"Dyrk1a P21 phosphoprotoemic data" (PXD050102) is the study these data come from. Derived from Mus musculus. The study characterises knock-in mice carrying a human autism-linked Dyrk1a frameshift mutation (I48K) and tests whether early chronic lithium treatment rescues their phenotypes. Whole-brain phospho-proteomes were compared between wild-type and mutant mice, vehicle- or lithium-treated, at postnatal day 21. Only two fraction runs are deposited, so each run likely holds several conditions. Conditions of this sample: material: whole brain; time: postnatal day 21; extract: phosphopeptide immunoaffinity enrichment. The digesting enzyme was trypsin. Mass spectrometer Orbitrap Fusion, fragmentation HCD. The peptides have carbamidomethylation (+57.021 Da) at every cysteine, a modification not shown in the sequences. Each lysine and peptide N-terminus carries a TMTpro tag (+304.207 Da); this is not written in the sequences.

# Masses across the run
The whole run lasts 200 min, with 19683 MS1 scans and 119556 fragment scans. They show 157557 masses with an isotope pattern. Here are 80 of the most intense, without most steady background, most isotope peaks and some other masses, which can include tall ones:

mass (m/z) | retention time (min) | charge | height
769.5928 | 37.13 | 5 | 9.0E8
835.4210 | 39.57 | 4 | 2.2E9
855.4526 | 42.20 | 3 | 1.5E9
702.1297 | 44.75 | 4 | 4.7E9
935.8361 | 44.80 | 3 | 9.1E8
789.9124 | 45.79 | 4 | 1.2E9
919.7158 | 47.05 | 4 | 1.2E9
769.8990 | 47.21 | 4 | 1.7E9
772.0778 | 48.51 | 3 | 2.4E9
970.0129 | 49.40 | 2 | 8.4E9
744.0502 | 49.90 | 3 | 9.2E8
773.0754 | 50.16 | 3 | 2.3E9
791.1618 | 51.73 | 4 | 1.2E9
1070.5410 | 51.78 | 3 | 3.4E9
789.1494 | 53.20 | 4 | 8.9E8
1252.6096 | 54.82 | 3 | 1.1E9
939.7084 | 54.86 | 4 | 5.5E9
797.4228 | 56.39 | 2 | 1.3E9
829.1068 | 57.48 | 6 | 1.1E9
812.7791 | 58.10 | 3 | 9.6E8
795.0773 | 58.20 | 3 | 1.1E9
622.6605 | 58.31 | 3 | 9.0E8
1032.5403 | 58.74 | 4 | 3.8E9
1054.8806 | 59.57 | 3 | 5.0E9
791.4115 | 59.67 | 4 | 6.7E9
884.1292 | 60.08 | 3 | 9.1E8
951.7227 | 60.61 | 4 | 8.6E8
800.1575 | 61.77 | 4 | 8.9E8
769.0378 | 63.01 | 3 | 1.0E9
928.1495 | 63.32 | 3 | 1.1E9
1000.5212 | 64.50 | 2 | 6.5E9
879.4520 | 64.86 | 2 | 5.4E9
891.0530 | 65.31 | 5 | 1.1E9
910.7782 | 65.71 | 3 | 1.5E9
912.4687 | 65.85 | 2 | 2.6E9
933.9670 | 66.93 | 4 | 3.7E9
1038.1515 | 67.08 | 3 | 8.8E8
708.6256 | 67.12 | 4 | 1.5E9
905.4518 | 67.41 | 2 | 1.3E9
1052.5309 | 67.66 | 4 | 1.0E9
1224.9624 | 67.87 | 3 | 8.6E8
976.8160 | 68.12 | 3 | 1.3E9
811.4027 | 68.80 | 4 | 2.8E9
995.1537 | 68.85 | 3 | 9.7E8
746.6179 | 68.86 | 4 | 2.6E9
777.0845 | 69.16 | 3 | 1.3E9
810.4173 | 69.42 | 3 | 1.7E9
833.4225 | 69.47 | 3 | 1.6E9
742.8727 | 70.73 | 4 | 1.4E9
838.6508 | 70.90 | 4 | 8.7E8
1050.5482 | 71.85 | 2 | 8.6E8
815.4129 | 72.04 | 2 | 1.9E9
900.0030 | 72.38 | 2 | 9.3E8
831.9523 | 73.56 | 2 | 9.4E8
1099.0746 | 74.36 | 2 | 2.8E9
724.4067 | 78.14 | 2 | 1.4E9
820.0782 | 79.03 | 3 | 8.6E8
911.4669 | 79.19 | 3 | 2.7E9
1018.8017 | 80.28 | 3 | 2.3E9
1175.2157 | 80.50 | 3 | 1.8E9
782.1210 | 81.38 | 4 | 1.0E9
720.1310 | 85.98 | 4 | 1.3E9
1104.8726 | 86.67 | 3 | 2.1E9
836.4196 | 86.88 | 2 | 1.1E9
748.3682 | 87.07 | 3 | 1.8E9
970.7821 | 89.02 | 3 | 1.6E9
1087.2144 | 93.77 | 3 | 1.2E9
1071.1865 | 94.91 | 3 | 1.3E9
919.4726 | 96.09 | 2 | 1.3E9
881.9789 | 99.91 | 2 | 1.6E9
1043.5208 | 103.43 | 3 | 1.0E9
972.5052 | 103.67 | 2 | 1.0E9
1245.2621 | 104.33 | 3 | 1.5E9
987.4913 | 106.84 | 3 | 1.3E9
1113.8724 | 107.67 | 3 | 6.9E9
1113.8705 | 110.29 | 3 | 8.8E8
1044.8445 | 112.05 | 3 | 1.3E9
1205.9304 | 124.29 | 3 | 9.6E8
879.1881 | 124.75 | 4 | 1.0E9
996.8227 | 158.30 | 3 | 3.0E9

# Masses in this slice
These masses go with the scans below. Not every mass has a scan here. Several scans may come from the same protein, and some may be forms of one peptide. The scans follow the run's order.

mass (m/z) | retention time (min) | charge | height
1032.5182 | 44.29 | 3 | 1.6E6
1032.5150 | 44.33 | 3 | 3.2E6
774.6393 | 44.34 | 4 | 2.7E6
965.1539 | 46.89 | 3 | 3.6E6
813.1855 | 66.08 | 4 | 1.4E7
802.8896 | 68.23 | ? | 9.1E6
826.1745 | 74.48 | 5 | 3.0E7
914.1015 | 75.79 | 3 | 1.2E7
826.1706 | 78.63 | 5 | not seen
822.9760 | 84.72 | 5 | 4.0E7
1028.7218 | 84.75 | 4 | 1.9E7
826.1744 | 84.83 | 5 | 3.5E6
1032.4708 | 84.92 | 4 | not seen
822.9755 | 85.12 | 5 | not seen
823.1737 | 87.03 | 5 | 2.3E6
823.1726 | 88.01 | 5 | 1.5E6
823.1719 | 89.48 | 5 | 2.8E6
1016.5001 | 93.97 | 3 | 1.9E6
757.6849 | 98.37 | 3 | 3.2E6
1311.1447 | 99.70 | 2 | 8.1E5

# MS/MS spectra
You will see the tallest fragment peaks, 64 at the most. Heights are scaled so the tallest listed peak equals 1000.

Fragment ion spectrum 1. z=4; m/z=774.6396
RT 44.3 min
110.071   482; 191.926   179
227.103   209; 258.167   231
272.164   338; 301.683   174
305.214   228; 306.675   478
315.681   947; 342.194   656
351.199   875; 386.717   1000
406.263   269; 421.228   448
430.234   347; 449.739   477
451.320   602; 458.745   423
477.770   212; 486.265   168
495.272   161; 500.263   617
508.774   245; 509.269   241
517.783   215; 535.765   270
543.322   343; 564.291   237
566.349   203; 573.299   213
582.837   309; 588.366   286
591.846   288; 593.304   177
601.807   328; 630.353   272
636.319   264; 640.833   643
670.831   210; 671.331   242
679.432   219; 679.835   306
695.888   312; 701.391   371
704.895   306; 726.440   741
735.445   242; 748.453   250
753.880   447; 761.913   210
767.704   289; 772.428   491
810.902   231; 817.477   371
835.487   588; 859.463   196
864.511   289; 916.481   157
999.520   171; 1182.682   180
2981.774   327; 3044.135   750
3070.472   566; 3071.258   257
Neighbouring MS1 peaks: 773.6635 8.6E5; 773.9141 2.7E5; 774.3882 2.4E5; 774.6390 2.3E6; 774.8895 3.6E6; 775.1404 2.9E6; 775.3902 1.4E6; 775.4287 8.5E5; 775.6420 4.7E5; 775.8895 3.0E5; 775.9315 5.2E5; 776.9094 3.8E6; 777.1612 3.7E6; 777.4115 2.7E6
Annotation:
451.320 → y(1) +K
566.349 → y(2) +D
679.432 → y(3) +L
535.765 → y(6)^2 +HSS[Phospho]
640.833 → y(8)^2 +PL
753.880 → y(10)^2 +PE
810.902 → y(11)^2 +N
406.263 → b(1) +T
543.322 → b(2) +H
272.164 → b(2)^2
630.353 → b(3) +S
315.681 → b(3)^2
701.391 → b(4) +A
351.199 → b(4)^2
772.428 → b(5) +A
386.717 → b(5)^2
859.463 → b(6) +S
430.234 → b(6)^2
916.481 → b(7) +G
458.745 → b(7)^2
509.269 → b(8)^2 +T
573.299 → b(9)^2 +Q
601.807 → b(10)^2 +G
748.453 → y(4)-H3PO4
835.487 → y(5)-H3PO4
1182.682 → y(8)-H3PO4
591.846 → y(8)-H3PO4^2
704.895 → y(10)-H3PO4^2
761.913 → y(11)-H3PO4^2
306.675 → b(3)-H2O^2
342.194 → b(4)-H2O^2
421.228 → b(6)-H2O^2
449.739 → b(7)-H2O^2
999.520 → b(8)-H2O
500.263 → b(8)-H2O^2
564.291 → b(9)-H2O^2
636.319 → b(11)-H2O^2
679.835 → b(12)-H2O^2
227.103 → internal PE
110.071 → immonium H
305.214 → intact tag
Interpretation: THSAASGTQGSSVNPEPLHSS[Phospho]LDK
Reliability: 95%
From: Hamartin (Tsc1, Q9EP53)

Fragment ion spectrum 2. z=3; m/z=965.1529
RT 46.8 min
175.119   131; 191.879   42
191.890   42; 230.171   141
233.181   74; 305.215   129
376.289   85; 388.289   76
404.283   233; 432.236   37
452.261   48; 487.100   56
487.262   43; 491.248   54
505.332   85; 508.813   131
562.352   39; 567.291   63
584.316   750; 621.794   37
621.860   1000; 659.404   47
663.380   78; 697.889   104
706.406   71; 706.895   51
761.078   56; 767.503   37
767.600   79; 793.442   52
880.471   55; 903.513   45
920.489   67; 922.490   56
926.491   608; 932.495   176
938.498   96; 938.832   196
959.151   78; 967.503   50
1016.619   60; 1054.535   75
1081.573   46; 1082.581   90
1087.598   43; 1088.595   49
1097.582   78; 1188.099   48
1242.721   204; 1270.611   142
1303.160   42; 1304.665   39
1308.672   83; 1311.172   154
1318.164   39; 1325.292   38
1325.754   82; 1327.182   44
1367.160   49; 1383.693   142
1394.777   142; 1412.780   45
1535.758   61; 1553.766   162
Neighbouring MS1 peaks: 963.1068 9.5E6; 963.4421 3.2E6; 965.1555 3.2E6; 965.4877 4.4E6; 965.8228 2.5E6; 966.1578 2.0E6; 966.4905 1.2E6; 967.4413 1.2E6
Annotation:
175.119 → y(1) +R
487.262 → y(4) +PSQ
584.316 → y(5) +P
1016.619 → y(6) +K
508.813 → y(6)^2
1242.721 → y(8) +PE
621.860 → y(8)^2
404.283 → b(1) +V
505.332 → b(2) +T
562.352 → b(3) +G
706.406 → b(5) +GS
793.442 → b(6) +S
880.471 → b(7) +S
967.503 → b(8) +S
1054.535 → b(9) +S
1270.611 → b(11) +SE
1383.693 → b(12) +L
567.291 → y(5)-NH3
1325.754 → y(9)-H3PO4
663.380 → y(9)-H3PO4^2
1412.780 → y(10)-H3PO4
706.895 → y(10)-H3PO4^2
1553.766 → b(14)-H3PO4
1311.172 → b(21)-H3PO4^2
376.289 → a(1)
932.495 → precursor-H3PO4^3
959.151 → precursor-H2O^3
659.404 → internal PEK
305.215 → intact tag
Interpretation: VTGGSSSSSSELST[Phospho]PEKPPSQR
Reliability: 99%
From: Hamartin (Tsc1, Q9EP53)

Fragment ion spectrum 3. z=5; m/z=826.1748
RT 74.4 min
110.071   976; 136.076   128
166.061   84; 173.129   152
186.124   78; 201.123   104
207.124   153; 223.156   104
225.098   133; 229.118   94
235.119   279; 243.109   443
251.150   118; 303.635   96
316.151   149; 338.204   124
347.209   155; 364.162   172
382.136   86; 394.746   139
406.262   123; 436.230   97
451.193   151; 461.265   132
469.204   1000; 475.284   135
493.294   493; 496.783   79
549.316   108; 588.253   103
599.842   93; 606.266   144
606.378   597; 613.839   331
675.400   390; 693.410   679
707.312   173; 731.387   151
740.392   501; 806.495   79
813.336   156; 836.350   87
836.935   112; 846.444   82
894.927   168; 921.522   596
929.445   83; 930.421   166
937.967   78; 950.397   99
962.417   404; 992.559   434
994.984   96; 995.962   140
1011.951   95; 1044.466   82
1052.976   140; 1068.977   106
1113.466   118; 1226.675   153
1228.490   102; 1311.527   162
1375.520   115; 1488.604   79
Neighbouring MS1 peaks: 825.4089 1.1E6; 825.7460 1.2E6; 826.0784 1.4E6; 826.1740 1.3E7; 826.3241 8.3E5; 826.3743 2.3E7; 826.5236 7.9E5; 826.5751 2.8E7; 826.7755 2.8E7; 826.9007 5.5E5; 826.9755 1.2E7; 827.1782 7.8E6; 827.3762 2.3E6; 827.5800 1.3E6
Annotation:
243.109 → y(2) +HS
469.204 → y(4) +PE
606.266 → y(5) +H
303.635 → y(5)^2
707.312 → y(6) +T
836.350 → y(7) +E
950.397 → y(8) +N
1113.466 → y(9) +Y
1228.490 → y(10) +D
1375.520 → y(11) +M[Oxidation]
1488.604 → y(12) +I
813.336 → y(13)^2 +H
962.417 → y(16)^2 +GQL
1011.951 → y(17)^2 +V
1068.977 → y(18)^2 +N
406.262 → b(1) +T
493.294 → b(2) +S
606.378 → b(3) +L
693.410 → b(4) +S
806.495 → b(5) +L
921.522 → b(6) +D
992.559 → b(7) +A
1226.675 → b(9) +PH
613.839 → b(9)^2
894.927 → b(14)^2
995.962 → b(16)^2 +SD
1052.976 → b(17)^2 +N
225.098 → y(2)-H2O
451.193 → y(4)-H2O
588.253 → y(5)-H2O
1311.527 → y(11)-CH4SO
930.421 → y(16)-CH4SO^2
475.284 → b(2)-H2O
675.400 → b(4)-H2O
740.392 → b(12)-H3PO4^2
929.445 → b(15)-H2O^2
1044.466 → b(17)-NH3^2
173.129 → internal SL-CO
201.123 → internal SL
207.124 → internal PH-CO
223.156 → internal LH-CO
229.118 → internal LD
235.119 → internal PH
251.150 → internal LH
316.151 → internal SLD
364.162 → internal HPE
436.230 → internal GQLH
110.071 → immonium H
136.076 → immonium Y
Interpretation: TSLSLDAPHPSS[Phospho]PNSDNVGQLHIM[Oxidation]DYNETHPEHS
Reliability: 75%
Also possible: TSLSLDAPHPS[Phospho]SPNSDNVGQLHIM[Oxidation]DYNETHPEHS (prob. 20%)
From: Hamartin (Tsc1, Q9EP53)

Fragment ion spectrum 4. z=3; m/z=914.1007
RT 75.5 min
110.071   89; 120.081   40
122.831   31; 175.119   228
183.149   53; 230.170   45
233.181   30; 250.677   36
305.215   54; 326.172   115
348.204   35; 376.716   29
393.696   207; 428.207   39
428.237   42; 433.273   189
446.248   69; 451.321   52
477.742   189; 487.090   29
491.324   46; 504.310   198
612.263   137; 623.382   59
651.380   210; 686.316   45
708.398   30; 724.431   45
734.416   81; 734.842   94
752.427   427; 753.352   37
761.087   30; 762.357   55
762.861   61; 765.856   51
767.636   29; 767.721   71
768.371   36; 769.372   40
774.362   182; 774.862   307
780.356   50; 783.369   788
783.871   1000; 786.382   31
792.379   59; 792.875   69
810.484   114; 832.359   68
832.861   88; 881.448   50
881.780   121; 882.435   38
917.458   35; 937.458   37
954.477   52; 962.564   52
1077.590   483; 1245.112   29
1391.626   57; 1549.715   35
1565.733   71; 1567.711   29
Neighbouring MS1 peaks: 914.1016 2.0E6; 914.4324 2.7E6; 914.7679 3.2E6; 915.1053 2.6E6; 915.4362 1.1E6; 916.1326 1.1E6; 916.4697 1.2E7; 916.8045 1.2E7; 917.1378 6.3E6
Annotation:
175.119 → y(1) +R
446.248 → y(3) +RD
786.382 → y(7)
393.696 → y(7)^2
832.359 → y(16)^2
433.273 → b(1) +Q
504.310 → b(2) +A
651.380 → b(3) +F
752.427 → b(4) +T
962.564 → b(6) +PI
1077.590 → b(7) +D
428.237 → y(3)-H2O
768.371 → y(7)-H2O
428.207 → y(8)-H3PO4^2
954.477 → y(9)-H3PO4
477.742 → y(9)-H3PO4^2
686.316 → y(14)-H3PO4^2
734.842 → y(15)-H3PO4^2
1565.733 → y(16)-H3PO4
783.369 → y(16)-H3PO4^2
734.416 → b(4)-H2O
623.382 → a(3)
724.431 → a(4)
881.448 → precursor-H3PO4^3
326.172 → internal PID
120.081 → immonium F
305.215 → intact tag
783.871 → y(16)-H3PO4^2+i
832.861 → y(16)^2+i
881.780 → precursor-H3PO4^3+i
Interpretation: QAFTPIDPPSGSADVS[Phospho]PAGDRDR
Reliability: 99%
From: Hamartin (Tsc1, Q9EP53)

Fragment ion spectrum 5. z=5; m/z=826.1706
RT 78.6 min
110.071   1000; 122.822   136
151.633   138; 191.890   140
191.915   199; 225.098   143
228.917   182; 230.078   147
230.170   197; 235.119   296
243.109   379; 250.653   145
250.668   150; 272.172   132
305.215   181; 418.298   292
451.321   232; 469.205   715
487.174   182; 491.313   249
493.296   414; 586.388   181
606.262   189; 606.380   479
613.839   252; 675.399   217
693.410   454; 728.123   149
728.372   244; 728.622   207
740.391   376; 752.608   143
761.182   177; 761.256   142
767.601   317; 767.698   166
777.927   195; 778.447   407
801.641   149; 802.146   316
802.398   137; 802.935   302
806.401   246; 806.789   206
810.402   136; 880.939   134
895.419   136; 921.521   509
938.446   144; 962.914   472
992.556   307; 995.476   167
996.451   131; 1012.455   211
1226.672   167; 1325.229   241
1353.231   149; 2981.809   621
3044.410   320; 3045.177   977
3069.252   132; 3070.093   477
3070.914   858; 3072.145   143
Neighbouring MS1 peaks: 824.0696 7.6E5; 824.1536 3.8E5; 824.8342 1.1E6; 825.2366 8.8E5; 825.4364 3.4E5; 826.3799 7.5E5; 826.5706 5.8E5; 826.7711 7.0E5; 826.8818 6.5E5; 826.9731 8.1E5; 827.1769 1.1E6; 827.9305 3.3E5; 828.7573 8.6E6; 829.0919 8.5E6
Annotation:
243.109 → y(2) +HS
469.205 → y(4) +PE
606.262 → y(5) +H
493.296 → b(2) +TS
606.380 → b(3) +L
693.410 → b(4) +S
921.521 → b(6) +LD
992.556 → b(7) +A
1226.672 → b(9) +PH
613.839 → b(9)^2
938.446 → b(15)^2
225.098 → y(2)-H2O
675.399 → b(4)-H2O
740.391 → b(12)-H3PO4^2
110.071 → immonium H
305.215 → intact tag
Interpretation: TSLSLDAPHPSS[Phospho]PNSDNVGQLHIM[Oxidation]DYNETHPEHS
Reliability: 70%
Also possible: TSLSLDAPHPS[Phospho]SPNSDNVGQLHIM[Oxidation]DYNETHPEHS (prob. 20%)
From: Hamartin (Tsc1, Q9EP53)

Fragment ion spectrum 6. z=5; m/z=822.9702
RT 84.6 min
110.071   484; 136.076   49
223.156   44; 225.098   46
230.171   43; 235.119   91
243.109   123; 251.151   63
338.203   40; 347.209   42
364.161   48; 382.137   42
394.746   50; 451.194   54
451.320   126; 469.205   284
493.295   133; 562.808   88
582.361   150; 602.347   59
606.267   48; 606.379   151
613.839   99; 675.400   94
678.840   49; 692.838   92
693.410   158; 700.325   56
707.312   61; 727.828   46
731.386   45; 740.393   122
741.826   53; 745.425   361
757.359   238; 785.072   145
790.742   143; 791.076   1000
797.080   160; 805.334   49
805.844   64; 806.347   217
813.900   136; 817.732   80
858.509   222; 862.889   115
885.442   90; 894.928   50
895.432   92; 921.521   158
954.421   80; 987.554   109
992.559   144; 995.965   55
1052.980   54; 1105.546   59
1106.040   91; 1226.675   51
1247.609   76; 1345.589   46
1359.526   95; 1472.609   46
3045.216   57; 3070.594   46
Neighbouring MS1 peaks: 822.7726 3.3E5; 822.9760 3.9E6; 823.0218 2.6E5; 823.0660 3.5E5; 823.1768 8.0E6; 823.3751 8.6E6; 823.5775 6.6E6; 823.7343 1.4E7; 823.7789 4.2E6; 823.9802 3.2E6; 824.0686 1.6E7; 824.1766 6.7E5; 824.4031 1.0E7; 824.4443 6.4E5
Annotation:
243.109 → y(2) +HS
469.205 → y(4) +PE
606.267 → y(5) +H
707.312 → y(6) +T
1359.526 → y(11)
1472.609 → y(12) +I
805.334 → y(13)^2 +H
954.421 → y(16)^2 +GQL
493.295 → b(2) +TS
606.379 → b(3) +L
693.410 → b(4) +S
921.521 → b(6) +LD
992.559 → b(7) +A
1226.675 → b(9) +PH
613.839 → b(9)^2
894.928 → b(14)^2
995.965 → b(16)^2 +SD
1052.980 → b(17)^2 +N
225.098 → y(2)-H2O
451.194 → y(4)-H2O
1345.589 → y(24)-H3PO4^2
675.400 → b(4)-H2O
740.393 → b(12)-H3PO4^2
364.161 → internal HPE
110.071 → immonium H
136.076 → immonium Y
895.432 → b(14)^2+i
Interpretation: TSLSLDAPHPSS[Phospho]PNSDNVGQLHIMDYNETHPEHS
Reliability: 80%
Also possible: TSLSLDAPHPS[Phospho]SPNSDNVGQLHIMDYNETHPEHS (prob. 20%)
From: Hamartin (Tsc1, Q9EP53)

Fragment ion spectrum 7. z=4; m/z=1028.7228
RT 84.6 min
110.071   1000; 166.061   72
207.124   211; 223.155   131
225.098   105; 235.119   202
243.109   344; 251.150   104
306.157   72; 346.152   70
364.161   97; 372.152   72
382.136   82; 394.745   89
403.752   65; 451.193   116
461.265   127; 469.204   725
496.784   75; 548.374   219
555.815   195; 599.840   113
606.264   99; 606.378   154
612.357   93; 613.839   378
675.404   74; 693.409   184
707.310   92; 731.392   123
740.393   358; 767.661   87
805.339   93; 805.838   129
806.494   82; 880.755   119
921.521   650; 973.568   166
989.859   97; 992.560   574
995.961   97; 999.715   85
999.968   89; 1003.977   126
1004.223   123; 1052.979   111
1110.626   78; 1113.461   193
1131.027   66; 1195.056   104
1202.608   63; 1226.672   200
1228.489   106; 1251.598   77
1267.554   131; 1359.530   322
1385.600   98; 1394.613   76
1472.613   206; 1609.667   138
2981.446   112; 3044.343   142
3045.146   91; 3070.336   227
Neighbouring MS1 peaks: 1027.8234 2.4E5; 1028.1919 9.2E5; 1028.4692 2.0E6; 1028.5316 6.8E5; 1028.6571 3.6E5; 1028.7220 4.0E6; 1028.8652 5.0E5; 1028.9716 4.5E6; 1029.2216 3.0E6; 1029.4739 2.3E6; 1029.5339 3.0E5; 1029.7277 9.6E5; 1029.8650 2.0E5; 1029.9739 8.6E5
Annotation:
243.109 → y(2) +HS
372.152 → y(3) +E
469.204 → y(4) +P
606.264 → y(5) +H
707.310 → y(6) +T
1113.461 → y(9) +YNE
1228.489 → y(10) +D
1359.530 → y(11) +M
1472.613 → y(12) +I
1609.667 → y(13) +H
805.339 → y(13)^2
1267.554 → y(22)^2
606.378 → b(3) +TSL
693.409 → b(4) +S
806.494 → b(5) +L
921.521 → b(6) +D
992.560 → b(7) +A
1226.672 → b(9) +PH
613.839 → b(9)^2
995.961 → b(16)^2
1052.979 → b(17)^2 +N
1131.027 → b(19)^2 +VG
1195.056 → b(20)^2 +Q
1251.598 → b(21)^2 +L
225.098 → y(2)-H2O
451.193 → y(4)-H2O
675.404 → b(4)-H2O
740.393 → b(12)-H3PO4^2
1202.608 → b(21)-H3PO4^2
1003.977 → precursor-H3PO4^4
207.124 → internal PH-CO
223.155 → internal LH-CO
235.119 → internal PH
251.150 → internal LH
306.157 → internal APH
346.152 → internal HPE-H2O
364.161 → internal HPE
110.071 → immonium H
805.838 → y(13)^2+i
1004.223 → precursor-H3PO4^4+i
Interpretation: TSLSLDAPHPSS[Phospho]PNSDNVGQLHIMDYNETHPEHS selected as M+1
Reliability: 95%
Also possible: TSLSLDAPHPS[Phospho]SPNSDNVGQLHIMDYNETHPEHS selected as M+1 (prob. 5%)
From: Hamartin (Tsc1, Q9EP53)

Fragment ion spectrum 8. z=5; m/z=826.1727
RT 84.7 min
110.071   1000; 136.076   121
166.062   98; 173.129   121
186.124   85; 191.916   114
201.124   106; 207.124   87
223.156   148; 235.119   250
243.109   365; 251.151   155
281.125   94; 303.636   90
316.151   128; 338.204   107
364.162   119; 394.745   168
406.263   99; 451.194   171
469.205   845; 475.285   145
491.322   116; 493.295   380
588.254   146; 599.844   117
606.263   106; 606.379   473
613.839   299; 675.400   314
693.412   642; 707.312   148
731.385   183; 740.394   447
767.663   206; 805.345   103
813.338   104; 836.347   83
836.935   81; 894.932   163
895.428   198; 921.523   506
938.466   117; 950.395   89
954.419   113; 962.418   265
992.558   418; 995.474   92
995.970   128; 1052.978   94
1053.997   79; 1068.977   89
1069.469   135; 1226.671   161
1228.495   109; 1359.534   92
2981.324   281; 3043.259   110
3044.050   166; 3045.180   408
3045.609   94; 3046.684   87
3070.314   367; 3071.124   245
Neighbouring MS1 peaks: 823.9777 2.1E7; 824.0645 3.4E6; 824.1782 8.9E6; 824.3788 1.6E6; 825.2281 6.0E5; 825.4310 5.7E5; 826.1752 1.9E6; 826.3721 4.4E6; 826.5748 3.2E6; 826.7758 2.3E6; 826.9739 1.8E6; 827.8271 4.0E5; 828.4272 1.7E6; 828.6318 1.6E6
Annotation:
243.109 → y(2) +HS
469.205 → y(4) +PE
606.263 → y(5) +H
303.636 → y(5)^2
707.312 → y(6) +T
836.347 → y(7) +E
950.395 → y(8) +N
1228.495 → y(10) +DY
813.338 → y(13)^2 +HIM[Oxidation]
962.418 → y(16)^2 +GQL
1068.977 → y(18)^2 +NV
406.263 → b(1) +T
493.295 → b(2) +S
606.379 → b(3) +L
693.412 → b(4) +S
921.523 → b(6) +LD
992.558 → b(7) +A
1226.671 → b(9) +PH
613.839 → b(9)^2
894.932 → b(14)^2
1052.978 → b(17)^2 +SDN
451.194 → y(4)-H2O
588.254 → y(5)-H2O
475.285 → b(2)-H2O
675.400 → b(4)-H2O
740.394 → b(12)-H3PO4^2
173.129 → internal SL-CO
201.124 → internal SL
207.124 → internal PH-CO
223.156 → internal LH-CO
235.119 → internal PH
251.151 → internal LH
316.151 → internal SLD
364.162 → internal HPE
110.071 → immonium H
136.076 → immonium Y
895.428 → b(14)^2+i
1069.469 → y(18)^2+i
Interpretation: TSLSLDAPHPSS[Phospho]PNSDNVGQLHIM[Oxidation]DYNETHPEHS
Reliability: 75%
Also possible: TSLSLDAPHPS[Phospho]SPNSDNVGQLHIM[Oxidation]DYNETHPEHS (prob. 20%)
From: Hamartin (Tsc1, Q9EP53)

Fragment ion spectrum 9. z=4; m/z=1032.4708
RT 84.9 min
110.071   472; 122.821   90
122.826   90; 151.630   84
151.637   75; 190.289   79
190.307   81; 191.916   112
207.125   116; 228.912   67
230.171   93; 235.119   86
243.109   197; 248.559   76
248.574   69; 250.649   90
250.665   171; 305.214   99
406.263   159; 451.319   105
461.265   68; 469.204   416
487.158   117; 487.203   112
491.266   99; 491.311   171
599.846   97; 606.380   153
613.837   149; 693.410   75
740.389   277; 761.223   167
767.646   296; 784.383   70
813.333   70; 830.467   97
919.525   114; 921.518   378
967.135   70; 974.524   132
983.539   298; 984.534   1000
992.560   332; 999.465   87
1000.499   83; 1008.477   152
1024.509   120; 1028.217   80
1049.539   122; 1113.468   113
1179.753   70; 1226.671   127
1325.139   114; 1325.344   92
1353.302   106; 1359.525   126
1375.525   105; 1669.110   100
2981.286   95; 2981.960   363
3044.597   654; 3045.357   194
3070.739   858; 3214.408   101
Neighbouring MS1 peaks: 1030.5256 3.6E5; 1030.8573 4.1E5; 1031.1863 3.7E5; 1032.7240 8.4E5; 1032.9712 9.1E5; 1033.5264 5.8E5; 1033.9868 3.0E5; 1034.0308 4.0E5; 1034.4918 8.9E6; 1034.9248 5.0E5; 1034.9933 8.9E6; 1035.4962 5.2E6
Annotation:
243.109 → y(2) +HS
469.204 → y(4) +PE
1113.468 → y(9)
1375.525 → y(11) +M[Oxidation]D
813.333 → y(13)^2 +HI
406.263 → b(1) +T
606.380 → b(3) +SL
693.410 → b(4) +S
921.518 → b(6) +LD
992.560 → b(7) +A
1226.671 → b(9) +PH
613.837 → b(9)^2
967.135 → b(24)^3
740.389 → b(12)-H3PO4^2
1028.217 → precursor-NH3^4
110.071 → immonium H
305.214 → intact tag
Interpretation: TSLSLDAPHPSS[Phospho]PNSDNVGQLHIM[Oxidation]DYNETHPEHS
Reliability: 75%
Also possible: TSLSLDAPHPS[Phospho]SPNSDNVGQLHIM[Oxidation]DYNETHPEHS (prob. 15%)
From: Hamartin (Tsc1, Q9EP53)

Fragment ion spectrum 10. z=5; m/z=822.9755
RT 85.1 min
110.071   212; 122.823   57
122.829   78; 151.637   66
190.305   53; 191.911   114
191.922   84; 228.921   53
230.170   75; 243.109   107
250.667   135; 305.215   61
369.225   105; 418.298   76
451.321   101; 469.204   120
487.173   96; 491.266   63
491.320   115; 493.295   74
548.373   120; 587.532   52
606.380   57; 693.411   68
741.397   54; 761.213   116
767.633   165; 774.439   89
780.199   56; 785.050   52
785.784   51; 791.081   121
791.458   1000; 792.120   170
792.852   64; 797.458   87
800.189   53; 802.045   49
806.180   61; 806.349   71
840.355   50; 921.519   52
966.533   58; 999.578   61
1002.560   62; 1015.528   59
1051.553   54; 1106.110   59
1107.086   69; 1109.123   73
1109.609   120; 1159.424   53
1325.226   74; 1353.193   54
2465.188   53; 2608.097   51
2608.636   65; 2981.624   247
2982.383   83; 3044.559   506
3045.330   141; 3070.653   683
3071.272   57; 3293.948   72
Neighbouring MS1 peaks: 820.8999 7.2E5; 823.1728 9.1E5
Annotation:
243.109 → y(2) +HS
469.204 → y(4) +PE
493.295 → b(2) +TS
606.380 → b(3) +L
693.411 → b(4) +S
921.519 → b(6) +LD
110.071 → immonium H
305.215 → intact tag
Interpretation: TSLSLDAPHPSSPNSDNVGQLHIMDY[Phospho]NETHPEHS
Reliability: 40%
Also possible: TSLSLDAPHPSS[Phospho]PNSDNVGQLHIMDYNETHPEHS (prob. 10%)
From: Hamartin (Tsc1, Q9EP53), if the peptide is right

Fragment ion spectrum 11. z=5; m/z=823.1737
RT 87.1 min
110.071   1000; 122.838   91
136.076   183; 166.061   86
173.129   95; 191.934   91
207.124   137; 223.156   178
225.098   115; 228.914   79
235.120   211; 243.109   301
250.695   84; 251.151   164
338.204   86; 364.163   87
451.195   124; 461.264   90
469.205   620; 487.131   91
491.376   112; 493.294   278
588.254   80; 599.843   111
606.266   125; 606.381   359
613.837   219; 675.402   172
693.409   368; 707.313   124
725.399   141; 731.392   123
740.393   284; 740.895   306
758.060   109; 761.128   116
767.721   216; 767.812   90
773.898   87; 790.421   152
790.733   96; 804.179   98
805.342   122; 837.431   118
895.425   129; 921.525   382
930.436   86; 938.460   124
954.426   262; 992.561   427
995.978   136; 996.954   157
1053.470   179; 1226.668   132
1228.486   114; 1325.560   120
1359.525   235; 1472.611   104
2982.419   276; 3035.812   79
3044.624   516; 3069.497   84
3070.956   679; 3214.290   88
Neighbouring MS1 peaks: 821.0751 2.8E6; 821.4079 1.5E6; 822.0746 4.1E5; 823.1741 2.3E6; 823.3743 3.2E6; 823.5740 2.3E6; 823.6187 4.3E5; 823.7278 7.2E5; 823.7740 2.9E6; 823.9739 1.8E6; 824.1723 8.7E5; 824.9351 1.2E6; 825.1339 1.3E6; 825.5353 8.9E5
Annotation:
243.109 → y(2) +HS
469.205 → y(4) +PE
606.266 → y(5) +H
707.313 → y(6) +T
1228.486 → y(10)
1359.525 → y(11) +M
1472.611 → y(12) +I
805.342 → y(13)^2 +H
954.426 → y(16)^2 +GQL
493.294 → b(2) +TS
606.381 → b(3) +L
693.409 → b(4) +S
921.525 → b(6) +LD
992.561 → b(7) +A
1226.668 → b(9) +PH
613.837 → b(9)^2
895.425 → b(14)^2
1053.470 → b(17)^2 +SDN
225.098 → y(2)-H2O
451.195 → y(4)-H2O
588.254 → y(5)-H2O
675.402 → b(4)-H2O
740.393 → b(12)-H3PO4^2
930.436 → b(15)-NH3^2
207.124 → internal PH-CO
223.156 → internal LH-CO
235.120 → internal PH
251.151 → internal LH
364.163 → internal HPE
110.071 → immonium H
136.076 → immonium Y
740.895 → b(12)-H3PO4^2+i
Interpretation: TSLSLDAPHPSS[Phospho]PN[Deamidated]SDNVGQLHIMDYNETHPEHS
Reliability: 65%
Also possible: TSLSLDAPHPSS[Phospho]PNSDN[Deamidated]VGQLHIMDYNETHPEHS (prob. 20%); TSLSLDAPHPSS[Phospho]PNSDNVGQLHIMDYNETHPEHS selected as M+1 (prob. 5%)
From: Hamartin (Tsc1, Q9EP53)

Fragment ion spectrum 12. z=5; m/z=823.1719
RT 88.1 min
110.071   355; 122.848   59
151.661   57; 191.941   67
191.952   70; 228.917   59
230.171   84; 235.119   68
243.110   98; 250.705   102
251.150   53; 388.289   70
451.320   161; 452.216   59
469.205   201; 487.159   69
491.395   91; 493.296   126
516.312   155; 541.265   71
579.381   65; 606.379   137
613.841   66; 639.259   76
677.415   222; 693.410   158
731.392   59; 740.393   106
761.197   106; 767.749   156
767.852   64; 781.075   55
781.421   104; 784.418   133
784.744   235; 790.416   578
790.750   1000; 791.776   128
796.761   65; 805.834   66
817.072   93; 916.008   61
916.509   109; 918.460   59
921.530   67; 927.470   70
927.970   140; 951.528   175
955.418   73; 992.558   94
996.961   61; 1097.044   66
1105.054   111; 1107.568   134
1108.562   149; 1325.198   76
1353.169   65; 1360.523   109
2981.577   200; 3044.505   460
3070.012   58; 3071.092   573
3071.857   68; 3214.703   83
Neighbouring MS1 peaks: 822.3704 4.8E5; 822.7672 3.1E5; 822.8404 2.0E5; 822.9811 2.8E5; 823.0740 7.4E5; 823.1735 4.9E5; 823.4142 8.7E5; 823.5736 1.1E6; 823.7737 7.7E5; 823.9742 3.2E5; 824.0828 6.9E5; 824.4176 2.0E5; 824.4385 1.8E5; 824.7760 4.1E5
Annotation:
243.110 → y(2) +HS
469.205 → y(4) +PE
493.296 → b(2) +TS
606.379 → b(3) +L
693.410 → b(4) +S
921.530 → b(6) +LD
992.558 → b(7) +A
613.841 → b(9)^2 +PH
740.393 → b(12)-H3PO4^2
110.071 → immonium H
Interpretation: TSLSLDAPHPSS[Phospho]PNSDNVGQLHIMDYNETHPEHS selected as M+1
Reliability: 30%
Also possible: TSLSLDAPHPSSPNSDNVGQLHIMDY[Phospho]NETHPEHS selected as M+1 (prob. 15%); TSLSLDAPHPSSPN[Deamidated]SDNVGQLHIMDY[Phospho]NETHPEHS (prob. 10%); TSLSLDAPHPSSPNSDN[Deamidated]VGQLHIMDY[Phospho]NETHPEHS (prob. 10%)
From: Hamartin (Tsc1, Q9EP53), if the peptide is right

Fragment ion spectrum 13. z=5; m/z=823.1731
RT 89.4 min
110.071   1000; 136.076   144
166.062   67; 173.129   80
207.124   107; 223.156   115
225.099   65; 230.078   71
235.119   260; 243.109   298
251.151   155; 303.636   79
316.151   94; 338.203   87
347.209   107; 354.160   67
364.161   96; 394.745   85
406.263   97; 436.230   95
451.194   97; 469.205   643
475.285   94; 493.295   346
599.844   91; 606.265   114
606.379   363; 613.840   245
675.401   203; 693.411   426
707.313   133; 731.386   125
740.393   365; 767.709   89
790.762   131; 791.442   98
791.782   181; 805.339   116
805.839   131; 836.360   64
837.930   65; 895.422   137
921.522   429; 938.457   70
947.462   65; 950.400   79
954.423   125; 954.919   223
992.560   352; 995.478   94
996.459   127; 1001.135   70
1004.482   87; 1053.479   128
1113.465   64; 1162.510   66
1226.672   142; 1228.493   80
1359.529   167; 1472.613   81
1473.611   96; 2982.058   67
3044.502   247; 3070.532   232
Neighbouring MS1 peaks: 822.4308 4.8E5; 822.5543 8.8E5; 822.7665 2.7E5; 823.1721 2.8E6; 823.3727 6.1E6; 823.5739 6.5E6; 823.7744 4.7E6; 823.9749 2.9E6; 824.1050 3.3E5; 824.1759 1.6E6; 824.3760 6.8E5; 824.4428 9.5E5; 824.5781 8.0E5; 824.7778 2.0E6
Annotation:
243.109 → y(2) +HS
469.205 → y(4) +PE
606.265 → y(5) +H
303.636 → y(5)^2
707.313 → y(6) +T
354.160 → y(6)^2
836.360 → y(7) +E
950.400 → y(8) +N
1113.465 → y(9) +Y
1228.493 → y(10) +D
1359.529 → y(11) +M
1472.613 → y(12) +I
805.339 → y(13)^2 +H
954.423 → y(16)^2 +GQL
406.263 → b(1) +T
493.295 → b(2) +S
606.379 → b(3) +L
693.411 → b(4) +S
921.522 → b(6) +LD
992.560 → b(7) +A
1226.672 → b(9) +PH
613.840 → b(9)^2
996.459 → b(16)^2
1053.479 → b(17)^2 +N
225.099 → y(2)-H2O
451.194 → y(4)-H2O
475.285 → b(2)-H2O
675.401 → b(4)-H2O
740.393 → b(12)-H2O^2
947.462 → b(16)-H3PO4^2
1004.482 → b(17)-H3PO4^2
207.124 → internal PH-CO
223.156 → internal LH-CO
230.078 → internal DN
235.119 → internal PH
251.151 → internal LH
316.151 → internal SLD
364.161 → internal HPE
436.230 → internal GQLH
110.071 → immonium H
136.076 → immonium Y
805.839 → y(13)^2+i
954.919 → y(16)^2+i
1473.611 → y(12)+i
Interpretation: TSLSLDAPHPSSPN[Deamidated]S[Phospho]DNVGQLHIMDYNETHPEHS
Reliability: 55%
Also possible: TSLSLDAPHPSS[Phospho]PNSDNVGQLHIMDYNETHPEHS selected as M+1 (prob. 25%); TSLSLDAPHPSSPNS[Phospho]DN[Deamidated]VGQLHIMDYNETHPEHS (prob. 5%); TSLSLDAPHPS[Phospho]SPNSDNVGQLHIMDYNETHPEHS selected as M+1 (prob. 5%)
From: Hamartin (Tsc1, Q9EP53)

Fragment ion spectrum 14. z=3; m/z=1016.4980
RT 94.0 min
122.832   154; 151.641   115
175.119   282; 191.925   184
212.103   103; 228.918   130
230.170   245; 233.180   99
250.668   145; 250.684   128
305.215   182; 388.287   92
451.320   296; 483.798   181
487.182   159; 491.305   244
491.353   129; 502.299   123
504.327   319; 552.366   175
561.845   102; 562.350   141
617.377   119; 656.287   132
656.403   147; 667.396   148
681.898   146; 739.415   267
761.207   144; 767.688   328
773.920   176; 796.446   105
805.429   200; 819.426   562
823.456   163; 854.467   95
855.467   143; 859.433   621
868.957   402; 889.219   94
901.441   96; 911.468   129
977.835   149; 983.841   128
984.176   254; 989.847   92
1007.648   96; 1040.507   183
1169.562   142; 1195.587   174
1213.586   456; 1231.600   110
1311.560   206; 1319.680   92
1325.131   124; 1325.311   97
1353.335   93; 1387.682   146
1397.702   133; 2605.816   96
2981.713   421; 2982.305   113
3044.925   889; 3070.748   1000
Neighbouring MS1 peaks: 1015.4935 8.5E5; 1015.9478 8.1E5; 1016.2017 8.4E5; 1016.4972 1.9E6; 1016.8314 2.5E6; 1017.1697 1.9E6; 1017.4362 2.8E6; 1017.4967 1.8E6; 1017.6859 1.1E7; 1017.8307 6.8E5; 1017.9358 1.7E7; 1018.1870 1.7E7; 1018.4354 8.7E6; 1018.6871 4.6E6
Annotation:
175.119 → y(1) +R
502.299 → y(4) +VLD
859.433 → y(7) +PME
1311.560 → y(11)
656.287 → y(11)^2
1007.648 → b(4)
504.327 → b(4)^2
617.377 → b(6)^2 +PE
681.898 → b(7)^2 +E
739.415 → b(8)^2 +D
819.426 → b(9)^2 +C
868.957 → b(10)^2 +V
1213.586 → y(11)-H3PO4
983.841 → precursor-H3PO4^3
305.215 → intact tag
984.176 → precursor-H3PO4^3+i
Interpretation: VKGNPEEDCVPSTS[Phospho]PMEVLDR
Reliability: 80%
Also possible: VKGNPEEDCVPST[Phospho]SPMEVLDR (prob. 5%)
From: Hamartin (Tsc1, Q9EP53)

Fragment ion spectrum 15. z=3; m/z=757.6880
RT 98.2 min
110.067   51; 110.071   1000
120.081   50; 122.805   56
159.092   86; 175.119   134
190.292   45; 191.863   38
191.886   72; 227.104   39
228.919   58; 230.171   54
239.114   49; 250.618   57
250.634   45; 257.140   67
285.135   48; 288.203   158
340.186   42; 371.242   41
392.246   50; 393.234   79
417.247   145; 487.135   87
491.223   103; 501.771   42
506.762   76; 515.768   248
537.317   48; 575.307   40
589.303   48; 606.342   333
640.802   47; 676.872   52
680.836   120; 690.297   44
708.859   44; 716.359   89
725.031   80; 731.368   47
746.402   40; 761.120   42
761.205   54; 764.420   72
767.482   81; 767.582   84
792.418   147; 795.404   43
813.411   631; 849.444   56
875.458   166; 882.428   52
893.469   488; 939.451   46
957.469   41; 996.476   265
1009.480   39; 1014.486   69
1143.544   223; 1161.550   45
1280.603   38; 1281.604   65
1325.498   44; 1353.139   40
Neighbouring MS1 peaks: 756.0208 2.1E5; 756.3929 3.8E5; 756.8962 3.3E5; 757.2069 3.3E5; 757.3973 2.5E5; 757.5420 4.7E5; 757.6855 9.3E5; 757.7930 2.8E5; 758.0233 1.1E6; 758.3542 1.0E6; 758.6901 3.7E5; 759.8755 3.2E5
Annotation:
175.119 → y(1) +R
288.203 → y(2) +L
417.247 → y(3) +E
716.359 → y(6) +PSD
813.411 → y(7) +P
392.246 → b(1) +S
606.342 → b(3) +VD
792.418 → b(4) +W
893.469 → b(5) +T
515.768 → b(6)^2 +H
589.303 → b(7)^2 +F
795.404 → y(7)-H2O
882.428 → y(8)-H3PO4
939.451 → y(9)-H3PO4
996.476 → y(10)-H3PO4
1143.544 → y(11)-H3PO4
1280.603 → y(12)-H3PO4
640.802 → y(12)-H3PO4^2
875.458 → b(5)-H2O
506.762 → b(6)-H2O^2
680.836 → b(10)-H3PO4^2
725.031 → precursor-H3PO4^3
239.114 → internal TH
257.140 → internal HF-CO
285.135 → internal HF
110.071 → immonium H
120.081 → immonium F
159.092 → immonium W
Interpretation: SVDWTHFGGS[Phospho]PPSDELR
Reliability: 99%
From: Hamartin (Tsc1, Q9EP53)

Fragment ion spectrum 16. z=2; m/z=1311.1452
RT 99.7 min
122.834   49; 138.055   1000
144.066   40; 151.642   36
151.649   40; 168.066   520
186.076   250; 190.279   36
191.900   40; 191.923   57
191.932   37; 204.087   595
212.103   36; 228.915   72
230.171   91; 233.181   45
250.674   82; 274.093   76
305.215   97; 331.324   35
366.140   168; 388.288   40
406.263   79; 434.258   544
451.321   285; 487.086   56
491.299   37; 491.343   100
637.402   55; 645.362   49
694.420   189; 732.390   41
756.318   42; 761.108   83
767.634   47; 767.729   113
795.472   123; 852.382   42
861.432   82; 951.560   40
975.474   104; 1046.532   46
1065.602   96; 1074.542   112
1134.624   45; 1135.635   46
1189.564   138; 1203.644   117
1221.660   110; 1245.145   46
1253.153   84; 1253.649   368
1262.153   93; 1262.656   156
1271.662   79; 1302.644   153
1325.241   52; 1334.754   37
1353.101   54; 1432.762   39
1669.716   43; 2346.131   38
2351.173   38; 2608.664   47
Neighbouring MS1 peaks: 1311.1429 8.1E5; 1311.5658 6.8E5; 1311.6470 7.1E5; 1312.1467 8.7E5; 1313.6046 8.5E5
Annotation:
451.321 → y(1) +K
637.402 → y(2) +W
694.420 → y(3) +G
795.472 → y(4) +T
951.560 → y(6) +GV
1065.602 → y(8) +GG
434.258 → b(1) +E
645.362 → b(3) +PN
732.390 → b(4) +S
861.432 → b(5) +E
975.474 → b(6) +N
1074.542 → b(7) +V
1189.564 → b(8) +D
1302.644 → b(9) +I
1134.624 → y(9)-H3PO4
1221.660 → y(10)-H3PO4
1334.754 → y(11)-H3PO4
406.263 → a(1)
1262.153 → precursor-H3PO4^2
305.215 → intact tag
1135.635 → y(9)-H3PO4+i
1262.656 → precursor-H3PO4^2+i
Interpretation: EPNSENVDISS[Phospho]GGGVTGWK
Reliability: 90%
Also possible: EPNSENVDIS[Phospho]SGGGVTGWK (prob. 5%)
From: Ras-related protein Rab-10 (Rab10, P61027)

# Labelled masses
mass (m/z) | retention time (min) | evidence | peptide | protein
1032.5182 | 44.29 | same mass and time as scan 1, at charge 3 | THSAASGTQGSSVNPEPLHSS[Phospho]LDK | Tsc1
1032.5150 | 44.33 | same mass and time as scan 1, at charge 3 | THSAASGTQGSSVNPEPLHSS[Phospho]LDK | Tsc1
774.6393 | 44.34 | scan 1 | THSAASGTQGSSVNPEPLHSS[Phospho]LDK | Tsc1
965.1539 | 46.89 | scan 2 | VTGGSSSSSSELST[Phospho]PEKPPSQR | Tsc1
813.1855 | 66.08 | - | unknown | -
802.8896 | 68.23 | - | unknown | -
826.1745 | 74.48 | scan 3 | TSLSLDAPHPSS[Phospho]PNSDNVGQLHIM[Oxidation]DYNETHPEHS (site uncertain) | Tsc1
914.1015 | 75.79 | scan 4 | QAFTPIDPPSGSADVS[Phospho]PAGDRDR | Tsc1
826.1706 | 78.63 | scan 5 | TSLSLDAPHPSS[Phospho]PNSDNVGQLHIM[Oxidation]DYNETHPEHS (site uncertain) | Tsc1
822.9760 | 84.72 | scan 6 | TSLSLDAPHPSS[Phospho]PNSDNVGQLHIMDYNETHPEHS (site uncertain) | Tsc1
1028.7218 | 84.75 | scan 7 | TSLSLDAPHPSS[Phospho]PNSDNVGQLHIMDYNETHPEHS selected as M+1 (site uncertain) | Tsc1
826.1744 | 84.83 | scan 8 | TSLSLDAPHPSS[Phospho]PNSDNVGQLHIM[Oxidation]DYNETHPEHS (site uncertain) | Tsc1
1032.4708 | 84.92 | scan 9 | TSLSLDAPHPSS[Phospho]PNSDNVGQLHIM[Oxidation]DYNETHPEHS (site uncertain) | Tsc1
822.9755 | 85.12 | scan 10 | TSLSLDAPHPSSPNSDNVGQLHIMDY[Phospho]NETHPEHS (only a guess) | Tsc1, if the peptide is right
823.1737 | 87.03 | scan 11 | TSLSLDAPHPSS[Phospho]PN[Deamidated]SDNVGQLHIMDYNETHPEHS (uncertain) | Tsc1
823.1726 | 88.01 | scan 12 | TSLSLDAPHPSS[Phospho]PNSDNVGQLHIMDYNETHPEHS selected as M+1 (only a guess) | Tsc1, if the peptide is right
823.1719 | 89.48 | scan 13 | TSLSLDAPHPSSPN[Deamidated]S[Phospho]DNVGQLHIMDYNETHPEHS (modification uncertain) | Tsc1
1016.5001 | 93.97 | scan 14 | VKGNPEEDCVPSTS[Phospho]PMEVLDR (site uncertain) | Tsc1
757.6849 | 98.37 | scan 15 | SVDWTHFGGS[Phospho]PPSDELR | Tsc1
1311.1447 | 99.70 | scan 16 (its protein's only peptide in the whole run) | EPNSENVDISS[Phospho]GGGVTGWK (site uncertain) | Rab10 (rests on one peptide)

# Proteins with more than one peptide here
- Scans 1, 2, 3, 4, 5, 6, 7, 8, 9, 11, 13, 14 and 15: 6 peptides of Hamartin (Tsc1, Q9EP53). These scans cover residues 516-539, 547-569, 628-648, 670-686, 1031-1052 and 1128-1161 of its 1161 residues. Scans 10 and 12 may belong here too.